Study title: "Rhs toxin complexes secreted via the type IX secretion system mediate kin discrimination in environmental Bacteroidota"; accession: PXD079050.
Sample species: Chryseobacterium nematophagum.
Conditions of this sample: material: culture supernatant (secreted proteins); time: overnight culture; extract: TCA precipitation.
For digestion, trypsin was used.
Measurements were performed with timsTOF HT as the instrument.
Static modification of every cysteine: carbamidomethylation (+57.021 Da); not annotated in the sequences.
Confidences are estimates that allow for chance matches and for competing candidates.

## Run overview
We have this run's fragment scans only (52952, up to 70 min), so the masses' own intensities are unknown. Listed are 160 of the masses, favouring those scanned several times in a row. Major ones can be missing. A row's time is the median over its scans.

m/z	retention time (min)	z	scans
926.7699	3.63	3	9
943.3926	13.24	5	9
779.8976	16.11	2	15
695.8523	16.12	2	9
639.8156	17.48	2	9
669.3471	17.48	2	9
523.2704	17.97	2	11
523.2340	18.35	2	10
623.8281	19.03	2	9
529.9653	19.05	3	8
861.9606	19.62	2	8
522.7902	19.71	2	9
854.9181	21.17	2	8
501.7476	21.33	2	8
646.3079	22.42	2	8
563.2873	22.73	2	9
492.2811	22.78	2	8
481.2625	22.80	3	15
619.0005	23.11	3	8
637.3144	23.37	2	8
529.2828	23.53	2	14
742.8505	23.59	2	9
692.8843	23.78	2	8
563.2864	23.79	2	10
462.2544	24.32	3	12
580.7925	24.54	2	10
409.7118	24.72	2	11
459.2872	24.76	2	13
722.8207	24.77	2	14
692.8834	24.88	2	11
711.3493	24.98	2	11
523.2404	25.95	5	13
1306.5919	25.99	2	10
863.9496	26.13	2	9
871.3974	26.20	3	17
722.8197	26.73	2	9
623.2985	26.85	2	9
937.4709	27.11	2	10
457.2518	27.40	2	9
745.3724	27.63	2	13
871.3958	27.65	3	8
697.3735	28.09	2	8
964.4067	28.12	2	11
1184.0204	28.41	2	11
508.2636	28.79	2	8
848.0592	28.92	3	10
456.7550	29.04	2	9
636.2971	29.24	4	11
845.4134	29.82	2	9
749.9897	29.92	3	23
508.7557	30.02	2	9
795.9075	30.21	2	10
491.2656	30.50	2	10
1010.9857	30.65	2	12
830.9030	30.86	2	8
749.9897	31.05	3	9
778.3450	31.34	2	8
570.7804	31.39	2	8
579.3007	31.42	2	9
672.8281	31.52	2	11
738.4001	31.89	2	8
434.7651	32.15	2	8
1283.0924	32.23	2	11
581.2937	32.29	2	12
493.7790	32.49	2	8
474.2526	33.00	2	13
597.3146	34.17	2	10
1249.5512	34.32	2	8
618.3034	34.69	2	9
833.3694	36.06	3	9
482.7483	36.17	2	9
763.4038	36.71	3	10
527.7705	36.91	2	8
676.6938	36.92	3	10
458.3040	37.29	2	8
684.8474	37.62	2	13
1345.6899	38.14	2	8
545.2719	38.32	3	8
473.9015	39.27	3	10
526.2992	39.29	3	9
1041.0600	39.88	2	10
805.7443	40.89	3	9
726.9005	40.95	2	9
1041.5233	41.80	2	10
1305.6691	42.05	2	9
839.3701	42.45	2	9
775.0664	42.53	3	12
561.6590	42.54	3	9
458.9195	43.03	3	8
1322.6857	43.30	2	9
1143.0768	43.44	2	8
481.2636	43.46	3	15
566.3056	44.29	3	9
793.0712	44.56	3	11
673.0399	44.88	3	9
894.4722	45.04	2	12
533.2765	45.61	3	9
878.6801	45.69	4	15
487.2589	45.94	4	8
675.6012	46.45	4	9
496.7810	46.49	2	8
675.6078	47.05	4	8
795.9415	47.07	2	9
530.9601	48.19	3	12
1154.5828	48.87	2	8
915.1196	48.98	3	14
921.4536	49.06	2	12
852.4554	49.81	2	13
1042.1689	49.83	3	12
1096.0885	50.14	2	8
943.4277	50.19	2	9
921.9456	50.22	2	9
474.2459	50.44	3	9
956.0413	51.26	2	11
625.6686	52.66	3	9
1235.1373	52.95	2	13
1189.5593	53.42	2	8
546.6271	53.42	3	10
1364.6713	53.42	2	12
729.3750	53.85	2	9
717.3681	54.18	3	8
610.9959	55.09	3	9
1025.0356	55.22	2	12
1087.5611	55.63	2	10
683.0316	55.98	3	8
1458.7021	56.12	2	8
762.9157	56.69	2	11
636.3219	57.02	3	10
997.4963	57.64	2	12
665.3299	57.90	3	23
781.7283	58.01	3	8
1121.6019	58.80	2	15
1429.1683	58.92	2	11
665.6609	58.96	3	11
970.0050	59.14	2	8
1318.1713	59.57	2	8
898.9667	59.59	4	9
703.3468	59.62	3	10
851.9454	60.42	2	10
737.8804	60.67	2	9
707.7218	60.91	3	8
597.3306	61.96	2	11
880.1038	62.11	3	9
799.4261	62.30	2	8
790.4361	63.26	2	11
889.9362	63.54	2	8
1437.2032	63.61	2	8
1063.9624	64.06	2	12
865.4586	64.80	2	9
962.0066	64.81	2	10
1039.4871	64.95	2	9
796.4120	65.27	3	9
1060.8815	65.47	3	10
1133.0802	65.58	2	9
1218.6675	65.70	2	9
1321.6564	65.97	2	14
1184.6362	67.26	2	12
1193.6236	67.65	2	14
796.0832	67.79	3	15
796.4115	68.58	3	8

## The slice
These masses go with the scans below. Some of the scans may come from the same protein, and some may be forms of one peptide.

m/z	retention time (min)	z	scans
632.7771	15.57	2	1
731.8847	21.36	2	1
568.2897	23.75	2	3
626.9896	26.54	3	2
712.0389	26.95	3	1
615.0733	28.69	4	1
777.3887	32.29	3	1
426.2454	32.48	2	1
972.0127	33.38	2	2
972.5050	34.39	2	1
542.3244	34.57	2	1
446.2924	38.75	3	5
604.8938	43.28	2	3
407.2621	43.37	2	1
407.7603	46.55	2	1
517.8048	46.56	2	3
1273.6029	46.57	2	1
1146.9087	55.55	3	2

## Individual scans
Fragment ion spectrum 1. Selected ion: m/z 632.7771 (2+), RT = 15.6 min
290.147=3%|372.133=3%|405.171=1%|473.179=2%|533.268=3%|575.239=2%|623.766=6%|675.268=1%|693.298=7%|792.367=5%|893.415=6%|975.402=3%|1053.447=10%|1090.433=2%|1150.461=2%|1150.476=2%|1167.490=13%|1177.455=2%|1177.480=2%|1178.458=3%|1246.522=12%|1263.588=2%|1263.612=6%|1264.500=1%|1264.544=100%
Fragment assignments: 290.147 y2; 405.171 y3; 533.268 y4; 693.298 y5; 792.367 y6; 893.415 y7; 1053.447 y8; 1167.490 y9; 372.133 b3; 473.179 b4; 975.402 b8; 1090.433 b9; 1150.461 y9-17; 575.239 y9-18^2; 623.766 precursor-18^2; 1264.544 precursor
Suggested sequence: PNCTVCKDDR (secure, 99%)
From: DUF2147 domain-containing protein (D1631_06540, A0A3M7L9J9)

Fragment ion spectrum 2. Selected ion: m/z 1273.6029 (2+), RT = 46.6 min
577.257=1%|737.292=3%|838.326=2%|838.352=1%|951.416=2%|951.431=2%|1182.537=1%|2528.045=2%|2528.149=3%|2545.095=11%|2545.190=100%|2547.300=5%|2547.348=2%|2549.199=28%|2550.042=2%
Fragment assignments: 577.257 y6; 737.292 y7; 838.326 y8; 951.416 y9; 1182.537 b11
Suggested sequence: TGLFSNSPTNYGSAVVLTCGSN(deam)GNK (uncertain, 45%); or TGLFSNSPTNYGSAVVLTCGSNGN(deam)K (outside chance, 10%)
Too few site-determining ions to place the modification firmly.
From: Uncharacterized protein (D1632_15980, A0A3M7L8X8), if the peptide is right

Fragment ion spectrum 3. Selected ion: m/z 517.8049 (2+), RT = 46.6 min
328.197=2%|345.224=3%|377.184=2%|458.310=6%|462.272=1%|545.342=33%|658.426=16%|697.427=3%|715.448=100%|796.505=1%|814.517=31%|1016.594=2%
Fragment assignments: 345.224 y3; 458.310 y4; 545.342 y5; 658.426 y6; 715.448 y7; 814.517 y8; 377.184 b4; 328.197 y3-17; 796.505 y8-18
Suggested sequence: GYVGLSLLGR (secure, 99%)
From: DUF2147 domain-containing protein (D1631_06540, A0A3M7L9J9)

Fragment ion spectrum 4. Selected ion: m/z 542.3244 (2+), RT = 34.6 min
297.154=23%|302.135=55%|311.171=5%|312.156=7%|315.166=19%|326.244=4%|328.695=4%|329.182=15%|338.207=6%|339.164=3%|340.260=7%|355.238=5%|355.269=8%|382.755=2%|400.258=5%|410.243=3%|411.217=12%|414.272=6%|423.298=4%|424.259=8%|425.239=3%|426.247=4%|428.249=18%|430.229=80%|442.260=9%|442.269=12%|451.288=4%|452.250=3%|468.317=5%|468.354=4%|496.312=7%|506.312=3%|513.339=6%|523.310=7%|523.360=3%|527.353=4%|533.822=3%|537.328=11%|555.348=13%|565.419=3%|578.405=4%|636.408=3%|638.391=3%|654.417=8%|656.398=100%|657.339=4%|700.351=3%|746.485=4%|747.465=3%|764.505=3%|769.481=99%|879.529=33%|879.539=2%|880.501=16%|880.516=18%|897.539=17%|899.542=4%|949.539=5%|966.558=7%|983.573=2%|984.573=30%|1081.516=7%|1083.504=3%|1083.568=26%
Fragment assignments: 302.135 y3; 430.229 y4; 656.398 y6; 769.481 y7; 897.539 y8; 984.573 y9; 315.166 b3; 428.249 b4; 654.417 b6; 638.391 y6-18; 879.529 y8-18; 880.516 y8-17; 966.558 y9-18; 297.154 b3-18; 410.243 b4-18; 636.408 b6-18; 764.505 b7-18; 382.755 b7-18^2; 400.258 a4; 311.171 SQL-18 internal; 329.182 SQL internal; 340.260 LLI internal; 355.269 LIK internal; 442.269 SQLL internal; 468.317 QLLI internal; 468.354 LLIK internal
Suggested sequence: VSQLLIKPAD (secure, 99%)
From: DUF2147 domain-containing protein (D1631_06540, A0A3M7L9J9)

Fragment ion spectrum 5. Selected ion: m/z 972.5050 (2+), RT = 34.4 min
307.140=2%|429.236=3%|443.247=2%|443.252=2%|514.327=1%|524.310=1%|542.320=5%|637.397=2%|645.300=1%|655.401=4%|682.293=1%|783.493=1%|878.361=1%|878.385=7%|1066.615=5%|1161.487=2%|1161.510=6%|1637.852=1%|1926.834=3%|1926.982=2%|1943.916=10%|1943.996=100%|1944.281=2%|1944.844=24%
Fragment assignments: 307.140 y2; 878.385 y7; 1161.510 y10; 645.300 y11^2; 429.236 b4; 542.320 b5; 655.401 b6; 783.493 b7; 1066.615 b10; 1637.852 b15; 524.310 b5-18; 637.397 b6-18; 514.327 a5; 1943.996 precursor; 443.252 SQ(deam)LL internal
Suggested sequence: VSQ(deam)LLIKPADPNCTVCK (probable, 85%)
From: DUF2147 domain-containing protein (D1631_06540, A0A3M7L9J9)

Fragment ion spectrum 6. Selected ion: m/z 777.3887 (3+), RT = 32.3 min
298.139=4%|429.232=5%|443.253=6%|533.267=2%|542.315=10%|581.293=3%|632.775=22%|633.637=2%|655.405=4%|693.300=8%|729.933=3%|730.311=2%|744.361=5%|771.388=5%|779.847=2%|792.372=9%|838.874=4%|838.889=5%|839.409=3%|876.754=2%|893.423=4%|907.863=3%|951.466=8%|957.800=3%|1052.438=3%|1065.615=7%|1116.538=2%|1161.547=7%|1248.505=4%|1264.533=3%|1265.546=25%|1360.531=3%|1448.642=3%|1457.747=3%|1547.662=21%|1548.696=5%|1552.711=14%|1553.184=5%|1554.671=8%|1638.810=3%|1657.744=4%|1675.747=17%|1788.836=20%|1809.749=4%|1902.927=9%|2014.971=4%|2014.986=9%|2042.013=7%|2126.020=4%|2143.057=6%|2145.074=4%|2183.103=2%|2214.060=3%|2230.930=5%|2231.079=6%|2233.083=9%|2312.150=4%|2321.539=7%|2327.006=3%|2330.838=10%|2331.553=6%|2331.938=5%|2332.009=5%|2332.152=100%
Compared with scan 5, the neutral mass is about 386.15 Da heavier. Recurring here: scan 5's b4, b5 and b6. Moved by the same mass: that scan's y2 to 693.300 (y5 here), y7 to 1264.533 (y10 here), y10 to 1547.662 (y13 here).
Fragment assignments: 533.267 y4; 693.300 y5; 792.372 y6; 893.423 y7; 1264.533 y10; 632.775 y10^2; 1547.662 y13; 1675.747 y14; 1788.836 y15; 951.466 y16^2; 2014.986 y17; 2231.079 y19; 744.361 y19^3; 429.232 b4; 542.315 b5; 655.405 b6; 1657.744 y14-18; 2126.020 y18-18; 2214.060 y19-17; 298.139 b3-18; 771.388 precursor-18^3; 443.253 SQ(deam)LL internal
Suggested sequence: VSQ(deam)LLIKPADPNCTVCKDDR (probable, 95%)
From: DUF2147 domain-containing protein (D1631_06540, A0A3M7L9J9)

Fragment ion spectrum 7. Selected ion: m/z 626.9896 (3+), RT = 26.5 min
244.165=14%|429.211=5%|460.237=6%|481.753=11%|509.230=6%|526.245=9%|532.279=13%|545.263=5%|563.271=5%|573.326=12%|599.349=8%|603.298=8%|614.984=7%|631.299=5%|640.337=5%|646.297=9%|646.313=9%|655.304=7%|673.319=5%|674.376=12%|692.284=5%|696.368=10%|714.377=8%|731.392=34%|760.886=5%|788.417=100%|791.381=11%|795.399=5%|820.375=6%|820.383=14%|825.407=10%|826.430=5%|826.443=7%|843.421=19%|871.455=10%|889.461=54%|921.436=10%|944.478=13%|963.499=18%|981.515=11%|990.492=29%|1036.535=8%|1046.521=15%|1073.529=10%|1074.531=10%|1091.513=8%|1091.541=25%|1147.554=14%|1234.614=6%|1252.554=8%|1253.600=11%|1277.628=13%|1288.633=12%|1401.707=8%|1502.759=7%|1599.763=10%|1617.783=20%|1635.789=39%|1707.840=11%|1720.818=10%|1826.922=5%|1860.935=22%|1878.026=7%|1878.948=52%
Fragment assignments: 244.165 y2; 460.237 y4; 573.326 y5; 674.376 y6; 731.392 y7; 788.417 y8; 889.461 y9; 1036.535 y10; 599.349 b6; 714.377 b7; 843.421 b8; 990.492 b9; 1091.541 b10; 603.298 b12^2; 760.886 b15^2; 1635.789 b16; 871.455 y9-18; 1147.554 y11-18; 696.368 b7-18; 825.407 b8-18; 1073.529 b10-18; 1074.531 b10-17; 1288.633 b13-18; 1401.707 b14-18; 1502.759 b15-18; 1617.783 b16-18; 1878.948 precursor
Suggested sequence: GLKKDGDEFTGGTITDPK (secure, 99%)
From: DUF2147 domain-containing protein (D1631_06540, A0A3M7L9J9)

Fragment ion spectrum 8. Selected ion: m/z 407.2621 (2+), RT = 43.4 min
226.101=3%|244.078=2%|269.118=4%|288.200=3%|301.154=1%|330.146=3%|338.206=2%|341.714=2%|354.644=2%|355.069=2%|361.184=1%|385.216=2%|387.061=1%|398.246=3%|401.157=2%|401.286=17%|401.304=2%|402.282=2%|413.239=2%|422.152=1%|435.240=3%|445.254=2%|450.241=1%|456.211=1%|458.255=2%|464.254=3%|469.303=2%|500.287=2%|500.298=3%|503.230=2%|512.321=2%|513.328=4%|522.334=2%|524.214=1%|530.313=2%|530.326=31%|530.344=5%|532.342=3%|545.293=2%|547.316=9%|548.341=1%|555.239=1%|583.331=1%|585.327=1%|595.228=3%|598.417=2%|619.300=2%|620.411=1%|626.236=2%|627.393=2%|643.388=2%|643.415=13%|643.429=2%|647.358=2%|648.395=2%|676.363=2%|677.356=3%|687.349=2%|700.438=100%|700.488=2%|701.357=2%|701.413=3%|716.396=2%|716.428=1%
Fragment assignments: 288.200 y2; 401.286 y3; 530.326 y4; 643.415 y5; 700.438 y6; 413.239 b4; 512.321 y4-18; 341.714 y6-18^2; 469.303 LEII internal
Suggested sequence: LGLEIIR (secure, 98%)
From: DUF2147 domain-containing protein (D1631_06540, A0A3M7L9J9)

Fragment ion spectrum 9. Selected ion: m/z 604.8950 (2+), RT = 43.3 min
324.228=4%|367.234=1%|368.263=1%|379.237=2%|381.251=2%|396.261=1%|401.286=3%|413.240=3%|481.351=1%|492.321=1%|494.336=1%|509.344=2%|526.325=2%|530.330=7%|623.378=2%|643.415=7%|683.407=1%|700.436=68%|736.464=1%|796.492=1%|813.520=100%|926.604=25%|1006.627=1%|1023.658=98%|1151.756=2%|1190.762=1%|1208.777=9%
Against scan 8, this peptide measures about 395.27 Da heavier. Recurring here: scan 8's y3, y4, y5 and y6.
Fragment assignments: 401.286 y3; 530.330 y4; 643.415 y5; 700.436 y6; 813.520 y7; 926.604 y8; 1023.658 y9; 1151.756 y10; 396.261 b4; 509.344 b5; 683.407 y6-17; 796.492 y7-17; 1006.627 y9-17; 379.237 b4-17; 492.321 b5-17; 368.263 a4; 481.351 a5; 1208.777 precursor; 324.228 PIL internal; 381.251 PILG internal; 413.240 LGLE internal; 494.336 PILGL internal; 623.378 PILGLE internal
Suggested sequence: GKPILGLEIIR (secure, 99%)
From: DUF2147 domain-containing protein (D1631_06540, A0A3M7L9J9)

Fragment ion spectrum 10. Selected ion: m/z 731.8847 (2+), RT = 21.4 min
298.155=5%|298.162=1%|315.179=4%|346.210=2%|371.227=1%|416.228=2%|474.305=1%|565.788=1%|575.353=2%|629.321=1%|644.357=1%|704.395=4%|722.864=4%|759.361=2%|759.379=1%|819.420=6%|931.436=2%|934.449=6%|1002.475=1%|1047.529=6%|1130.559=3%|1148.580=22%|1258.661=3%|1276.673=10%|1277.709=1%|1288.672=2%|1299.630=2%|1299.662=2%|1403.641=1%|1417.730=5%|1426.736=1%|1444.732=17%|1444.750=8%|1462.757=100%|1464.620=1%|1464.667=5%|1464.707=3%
Fragment assignments: 346.210 y3; 474.305 y4; 575.353 y5; 704.395 y6; 819.420 y7; 934.449 y8; 1047.529 y9; 1148.580 y10; 1276.673 y11; 315.179 b2; 416.228 b3; 759.361 b6; 1130.559 y10-18; 565.788 y10-18^2; 1258.661 y11-18; 298.155 b2-17; 1299.630 b11-17; 722.864 precursor-18^2; 1462.757 precursor
Suggested sequence: WKTIDDETKQAK (secure, 99%)
From: DUF2147 domain-containing protein (D1631_06540, A0A3M7L9J9)

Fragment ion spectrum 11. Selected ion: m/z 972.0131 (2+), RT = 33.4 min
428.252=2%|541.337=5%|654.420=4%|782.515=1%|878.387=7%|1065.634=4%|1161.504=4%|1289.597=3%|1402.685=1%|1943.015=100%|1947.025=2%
Against scan 5, this peptide measures about 0.98 Da lighter. The peaks in common include scan 5's y7 and y10. Shifted by that mass: that scan's b4 to 428.252, b5 to 541.337, b6 to 654.420, b7 to 782.515, b10 to 1065.634.
Fragment assignments: 878.387 y7; 1161.504 y10; 1289.597 y11; 1402.685 y12; 428.252 b4; 541.337 b5; 654.420 b6; 782.515 b7; 1065.634 b10; 1943.015 precursor
Suggested sequence: VSQLLIKPADPNCTVCK (probable, 90%)
From: DUF2147 domain-containing protein (D1631_06540, A0A3M7L9J9)

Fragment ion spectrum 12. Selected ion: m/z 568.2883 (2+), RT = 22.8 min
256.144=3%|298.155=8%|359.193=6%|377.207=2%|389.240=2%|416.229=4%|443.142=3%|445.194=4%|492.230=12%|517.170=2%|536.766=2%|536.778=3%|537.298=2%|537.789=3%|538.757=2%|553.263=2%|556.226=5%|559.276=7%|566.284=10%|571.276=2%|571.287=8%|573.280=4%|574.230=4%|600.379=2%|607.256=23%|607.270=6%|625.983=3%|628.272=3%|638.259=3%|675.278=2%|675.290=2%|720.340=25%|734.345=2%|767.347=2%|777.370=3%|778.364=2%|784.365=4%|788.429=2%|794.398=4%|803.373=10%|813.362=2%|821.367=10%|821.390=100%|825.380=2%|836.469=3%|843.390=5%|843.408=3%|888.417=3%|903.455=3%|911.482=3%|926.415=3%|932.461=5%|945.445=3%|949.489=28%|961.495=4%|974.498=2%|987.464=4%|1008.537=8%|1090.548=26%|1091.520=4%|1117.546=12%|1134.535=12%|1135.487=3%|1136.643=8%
Compared with scan 10, this peptide measures about 327.19 Da lighter. Recurring here: scan 10's b3. Shifted by that mass: that scan's y6 to 377.207 (y3 here), y7 to 492.230 (y4 here), y8 to 607.256 (y5 here), y9 to 720.340 (y6 here), y10 to 821.390 (y7 here).
Fragment assignments: 377.207 y3; 492.230 y4; 607.256 y5; 720.340 y6; 821.390 y7; 949.489 y8; 416.229 b3; 888.417 b7; 359.193 y3-18; 803.373 y7-18; 932.461 y8-17; 298.155 b2-17; 559.276 precursor-18^2; 445.194 TIDD internal
Suggested sequence: WKTIDDETK (secure, 99%)
From: DUF2147 domain-containing protein (D1631_06540, A0A3M7L9J9)

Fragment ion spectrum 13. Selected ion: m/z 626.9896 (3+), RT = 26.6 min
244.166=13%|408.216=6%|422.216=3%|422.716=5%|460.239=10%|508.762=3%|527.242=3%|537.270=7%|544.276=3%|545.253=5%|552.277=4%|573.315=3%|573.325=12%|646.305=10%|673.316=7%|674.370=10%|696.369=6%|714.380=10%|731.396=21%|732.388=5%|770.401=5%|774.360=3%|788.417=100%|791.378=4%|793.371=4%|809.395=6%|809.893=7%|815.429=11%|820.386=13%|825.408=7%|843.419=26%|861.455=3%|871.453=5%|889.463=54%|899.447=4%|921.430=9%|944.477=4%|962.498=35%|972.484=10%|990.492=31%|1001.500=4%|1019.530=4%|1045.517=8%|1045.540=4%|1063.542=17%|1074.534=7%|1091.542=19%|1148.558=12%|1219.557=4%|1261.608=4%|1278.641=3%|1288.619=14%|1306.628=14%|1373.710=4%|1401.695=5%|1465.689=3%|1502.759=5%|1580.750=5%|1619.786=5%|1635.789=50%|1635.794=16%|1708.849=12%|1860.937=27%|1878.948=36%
Same precursor as scan 7 and at about the same time. Recurring here: scan 7's b16, y2, y4, y5, y6, y7, y8 and y9.
Fragment assignments: 244.166 y2; 460.239 y4; 573.325 y5; 674.370 y6; 731.396 y7; 788.417 y8; 889.463 y9; 1580.750 y15; 1708.849 y16; 714.380 b7; 843.419 b8; 422.216 b8^2; 990.492 b9; 1091.542 b10; 1148.558 b11; 1306.628 b13; 1635.789 b16; 770.401 y8-18; 871.453 y9-18; 696.369 b7-18; 825.408 b8-18; 972.484 b9-18; 537.270 b10-18^2; 1288.619 b13-18; 1401.695 b14-18; 1502.759 b15-18; 809.395 b16-18^2; 809.893 b16-17^2; 815.429 a8; 962.498 a9; 1063.542 a10; 1278.641 a13; 1878.948 precursor
Suggested sequence: GLKKDGDEFTGGTITDPK (secure, 99%)
From: DUF2147 domain-containing protein (D1631_06540, A0A3M7L9J9)

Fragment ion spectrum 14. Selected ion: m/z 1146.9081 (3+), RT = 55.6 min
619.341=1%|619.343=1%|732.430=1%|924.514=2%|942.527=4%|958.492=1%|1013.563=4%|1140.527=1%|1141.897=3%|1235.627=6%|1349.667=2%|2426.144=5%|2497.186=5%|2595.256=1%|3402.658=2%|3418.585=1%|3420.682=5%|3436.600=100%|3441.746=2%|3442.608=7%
Fragment assignments: 619.341 y6; 732.430 y7; 1235.627 y11; 1349.667 y12; 2426.144 y23; 2497.186 y24; 942.527 b9; 1013.563 b10; 924.514 b9-18
Suggested sequence: ISNSILNTVAPNSSAFIDASSNPEYNLSTNIGK (uncertain, 60%)
From: Uncharacterized protein (D1632_15980, A0A3M7L8X8), if the peptide is right

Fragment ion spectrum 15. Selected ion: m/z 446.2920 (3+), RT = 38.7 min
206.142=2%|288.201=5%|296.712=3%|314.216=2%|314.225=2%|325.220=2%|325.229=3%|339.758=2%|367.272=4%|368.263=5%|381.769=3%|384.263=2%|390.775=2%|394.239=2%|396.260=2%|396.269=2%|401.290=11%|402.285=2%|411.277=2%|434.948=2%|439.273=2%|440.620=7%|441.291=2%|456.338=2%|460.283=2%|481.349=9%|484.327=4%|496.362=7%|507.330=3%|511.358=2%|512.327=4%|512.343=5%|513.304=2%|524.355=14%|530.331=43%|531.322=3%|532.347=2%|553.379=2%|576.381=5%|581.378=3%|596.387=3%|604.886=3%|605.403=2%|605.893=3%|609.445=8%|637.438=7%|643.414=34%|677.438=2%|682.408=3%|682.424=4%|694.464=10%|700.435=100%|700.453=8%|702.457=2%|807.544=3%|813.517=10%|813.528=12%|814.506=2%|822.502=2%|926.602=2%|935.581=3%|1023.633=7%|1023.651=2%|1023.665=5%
Compared with scan 9, the neutral mass is about 128.08 Da heavier. Recurring here: that scan's y3, y4, y5, y6, y7, y8 and y9. Moved by the same mass: that scan's b5 to 637.438 (b6 here).
Fragment assignments: 288.201 y2; 401.290 y3; 530.331 y4; 643.414 y5; 700.435 y6; 813.517 y7; 926.602 y8; 1023.651 y9; 512.327 y9^2; 576.381 y10^2; 604.886 y11^2; 314.216 b3; 411.277 b4; 206.142 b4^2; 524.355 b5; 637.438 b6; 694.464 b7; 807.544 b8; 384.263 y3-17; 513.304 y4-17; 682.424 y6-18; 596.387 y11-17^2; 394.239 b4-17; 507.330 b5-17; 677.438 b7-17; 460.283 b9-17^2; 496.362 a5; 609.445 a6; 440.620 precursor-17^3; 396.260 GKPI internal
Suggested sequence: KGKPILGLEIIR (secure, 99%)
From: DUF2147 domain-containing protein (D1631_06540, A0A3M7L9J9)

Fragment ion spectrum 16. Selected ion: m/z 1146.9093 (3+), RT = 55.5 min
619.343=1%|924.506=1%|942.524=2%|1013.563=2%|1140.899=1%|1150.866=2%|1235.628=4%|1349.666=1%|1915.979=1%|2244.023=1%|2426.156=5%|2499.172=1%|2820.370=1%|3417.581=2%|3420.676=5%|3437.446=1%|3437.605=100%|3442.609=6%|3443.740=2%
Fragment assignments: 619.343 y6; 1235.628 y11; 1349.666 y12; 2426.156 y23; 942.524 b9; 1013.563 b10; 1915.979 b19; 2820.370 b27; 1140.899 precursor-18^3
Suggested sequence: ISNSILNTVAPNSSAFIDASSNPEYNLSTNIGK (uncertain, 60%)
From: Uncharacterized protein (D1632_15980, A0A3M7L8X8), if the peptide is right

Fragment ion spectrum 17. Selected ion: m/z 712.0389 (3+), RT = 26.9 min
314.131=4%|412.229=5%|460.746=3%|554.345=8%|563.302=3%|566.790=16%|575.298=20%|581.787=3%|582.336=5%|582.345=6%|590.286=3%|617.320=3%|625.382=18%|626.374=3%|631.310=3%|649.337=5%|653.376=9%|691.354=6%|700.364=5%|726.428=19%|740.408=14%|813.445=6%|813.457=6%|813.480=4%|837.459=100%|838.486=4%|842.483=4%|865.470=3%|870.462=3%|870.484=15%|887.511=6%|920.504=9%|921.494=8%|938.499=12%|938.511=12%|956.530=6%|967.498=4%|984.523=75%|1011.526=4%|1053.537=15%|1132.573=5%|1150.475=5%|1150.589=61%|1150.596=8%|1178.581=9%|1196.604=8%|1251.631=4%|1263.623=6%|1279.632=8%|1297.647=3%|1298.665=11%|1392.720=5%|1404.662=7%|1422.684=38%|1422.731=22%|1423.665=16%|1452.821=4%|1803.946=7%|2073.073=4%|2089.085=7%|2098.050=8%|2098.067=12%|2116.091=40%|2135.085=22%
Fragment assignments: 412.229 y4; 582.336 y6; 653.376 y7; 740.408 y8; 837.459 y9; 938.511 y10; 1053.537 y11; 1150.589 y12; 554.345 b5; 625.382 b6; 726.428 b7; 813.457 b8; 870.484 b9; 984.523 b10; 1196.604 b12; 1297.647 b13; 649.337 b13^2; 920.504 y10-18; 921.494 y10-17; 460.746 y10-18^2; 1132.573 y12-18; 566.790 y12-18^2; 967.498 b10-17; 1178.581 b12-18; 590.286 b12-17^2; 1279.632 b13-18; 842.483 a9; 956.530 a10
Suggested sequence: RLNLGATSGNPDTPSAGIHGAK (secure, 99%)
From: Uncharacterized protein (D1632_15980, A0A3M7L8X8)

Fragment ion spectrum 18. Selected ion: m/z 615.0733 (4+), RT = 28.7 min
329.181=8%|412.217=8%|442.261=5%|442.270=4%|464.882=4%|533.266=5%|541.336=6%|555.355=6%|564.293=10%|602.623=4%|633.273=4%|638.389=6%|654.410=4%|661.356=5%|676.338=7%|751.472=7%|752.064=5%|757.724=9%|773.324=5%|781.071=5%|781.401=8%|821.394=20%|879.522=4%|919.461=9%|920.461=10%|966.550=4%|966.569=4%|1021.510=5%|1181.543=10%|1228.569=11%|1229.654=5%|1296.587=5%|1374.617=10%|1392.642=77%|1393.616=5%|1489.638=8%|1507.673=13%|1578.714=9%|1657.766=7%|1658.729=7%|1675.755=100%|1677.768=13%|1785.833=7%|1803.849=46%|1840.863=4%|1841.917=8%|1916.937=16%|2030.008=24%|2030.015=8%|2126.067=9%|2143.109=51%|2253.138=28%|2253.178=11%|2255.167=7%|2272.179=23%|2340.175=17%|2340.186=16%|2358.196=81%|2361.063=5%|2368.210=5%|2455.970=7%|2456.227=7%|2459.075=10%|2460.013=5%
Compared with scan 11, the neutral mass is about 514.25 Da heavier. Recurring here: that scan's b5 and b6. Shifted by that mass: scan 11's y7 to 1392.642 (y11 here), y10 to 1675.755 (y14 here), y11 to 1803.849 (y15 here), y12 to 1916.937 (y16 here).
Fragment assignments: 533.266 y4; 661.356 y5; 821.394 y6; 920.461 y7; 1021.510 y8; 1181.543 y9; 1392.642 y11; 464.882 y11^3; 1507.673 y12; 1578.714 y13; 1675.755 y14; 1803.849 y15; 1916.937 y16; 2030.015 y17; 2143.109 y18; 757.724 y19^3; 2358.196 y20; 541.336 b5; 654.410 b6; 1374.617 y11-18; 1489.638 y12-18; 1658.729 y14-17; 1785.833 y15-18; 2126.067 y18-17; 2253.138 y19-18; 2340.175 y20-18; 329.181 SQL internal; 412.217 KPAD internal
Suggested sequence: VSQLLIKPADPNCTVCKDDRK (secure, 99%)
From: DUF2147 domain-containing protein (D1631_06540, A0A3M7L9J9)

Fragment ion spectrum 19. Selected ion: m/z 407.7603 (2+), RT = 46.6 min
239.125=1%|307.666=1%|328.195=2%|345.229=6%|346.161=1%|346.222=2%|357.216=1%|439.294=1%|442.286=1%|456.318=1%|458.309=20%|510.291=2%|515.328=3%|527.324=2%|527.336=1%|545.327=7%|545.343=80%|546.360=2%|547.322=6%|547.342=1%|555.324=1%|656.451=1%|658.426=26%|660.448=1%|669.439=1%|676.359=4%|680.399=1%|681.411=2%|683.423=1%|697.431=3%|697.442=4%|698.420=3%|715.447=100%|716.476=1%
Against scan 3, this peptide measures about 220.09 Da lighter. Shared peaks include scan 3's y3, y4, y5, y6 and y7.
Fragment assignments: 345.229 y3; 458.309 y4; 545.343 y5; 658.426 y6; 715.447 y7; 357.216 b4; 328.195 y3-17; 527.336 y5-18; 697.431 y7-18; 698.420 y7-17
Suggested sequence: VGLSLLGR (secure, 99%)
From: DUF2147 domain-containing protein (D1631_06540, A0A3M7L9J9)

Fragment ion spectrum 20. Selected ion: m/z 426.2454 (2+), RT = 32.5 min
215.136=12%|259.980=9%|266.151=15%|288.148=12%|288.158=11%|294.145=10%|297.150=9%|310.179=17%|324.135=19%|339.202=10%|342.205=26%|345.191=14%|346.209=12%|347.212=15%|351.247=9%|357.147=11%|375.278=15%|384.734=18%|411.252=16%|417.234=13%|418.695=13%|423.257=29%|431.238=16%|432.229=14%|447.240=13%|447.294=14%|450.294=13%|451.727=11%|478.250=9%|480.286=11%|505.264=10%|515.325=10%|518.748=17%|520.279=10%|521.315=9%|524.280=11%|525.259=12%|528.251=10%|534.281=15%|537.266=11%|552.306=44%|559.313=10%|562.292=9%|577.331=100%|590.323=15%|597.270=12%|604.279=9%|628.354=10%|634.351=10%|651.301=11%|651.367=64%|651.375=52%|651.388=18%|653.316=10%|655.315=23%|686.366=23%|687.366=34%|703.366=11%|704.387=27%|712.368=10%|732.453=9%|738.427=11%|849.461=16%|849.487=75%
Fragment assignments: 310.179 y2; 423.257 y3; 552.306 y4; 651.375 y5; 634.351 y5-17; 687.366 b6-18; 417.234 precursor-18^2
Suggested sequence: SIVEIYK (probable, 95%)
From: DUF2147 domain-containing protein (D1631_06540, A0A3M7L9J9)

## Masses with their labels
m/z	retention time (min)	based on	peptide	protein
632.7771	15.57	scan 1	PNCTVCKDDR	DUF2147 domain-containing protein (A0A3M7L9J9)
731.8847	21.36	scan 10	WKTIDDETKQAK	DUF2147 domain-containing protein (A0A3M7L9J9)
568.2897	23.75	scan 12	WKTIDDETK	DUF2147 domain-containing protein (A0A3M7L9J9)
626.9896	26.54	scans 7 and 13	GLKKDGDEFTGGTITDPK	DUF2147 domain-containing protein (A0A3M7L9J9)
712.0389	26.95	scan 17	RLNLGATSGNPDTPSAGIHGAK	Uncharacterized protein (A0A3M7L8X8)
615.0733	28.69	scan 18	VSQLLIKPADPNCTVCKDDRK	DUF2147 domain-containing protein (A0A3M7L9J9)
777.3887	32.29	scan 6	VSQ(deam)LLIKPADPNCTVCKDDR	DUF2147 domain-containing protein (A0A3M7L9J9)
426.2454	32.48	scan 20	SIVEIYK	DUF2147 domain-containing protein (A0A3M7L9J9)
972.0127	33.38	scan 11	VSQLLIKPADPNCTVCK	DUF2147 domain-containing protein (A0A3M7L9J9)
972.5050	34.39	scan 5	VSQ(deam)LLIKPADPNCTVCK	DUF2147 domain-containing protein (A0A3M7L9J9)
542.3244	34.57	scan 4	VSQLLIKPAD	DUF2147 domain-containing protein (A0A3M7L9J9)
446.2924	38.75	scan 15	KGKPILGLEIIR	DUF2147 domain-containing protein (A0A3M7L9J9)
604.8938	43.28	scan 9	GKPILGLEIIR	DUF2147 domain-containing protein (A0A3M7L9J9)
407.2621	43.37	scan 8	LGLEIIR	DUF2147 domain-containing protein (A0A3M7L9J9)
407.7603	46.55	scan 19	VGLSLLGR	DUF2147 domain-containing protein (A0A3M7L9J9)
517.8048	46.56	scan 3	GYVGLSLLGR	DUF2147 domain-containing protein (A0A3M7L9J9)
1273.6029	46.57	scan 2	TGLFSNSPTNYGSAVVLTCGSN(deam)GNK (only a guess)	Uncharacterized protein (A0A3M7L8X8), if the peptide is right
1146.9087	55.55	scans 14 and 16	ISNSILNTVAPNSSAFIDASSNPEYNLSTNIGK (uncertain)	Uncharacterized protein (A0A3M7L8X8), if the peptide is right

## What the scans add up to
- Scans 1, 3, 4, 5, 6, 7, 8, 9, 10, 11, 12, 13, 15, 18, 19 and 20: 14 peptides of DUF2147 domain-containing protein (D1631_06540, A0A3M7L9J9). These scans cover residues 25-43, 53-102 and 122-131 of its 139 residues.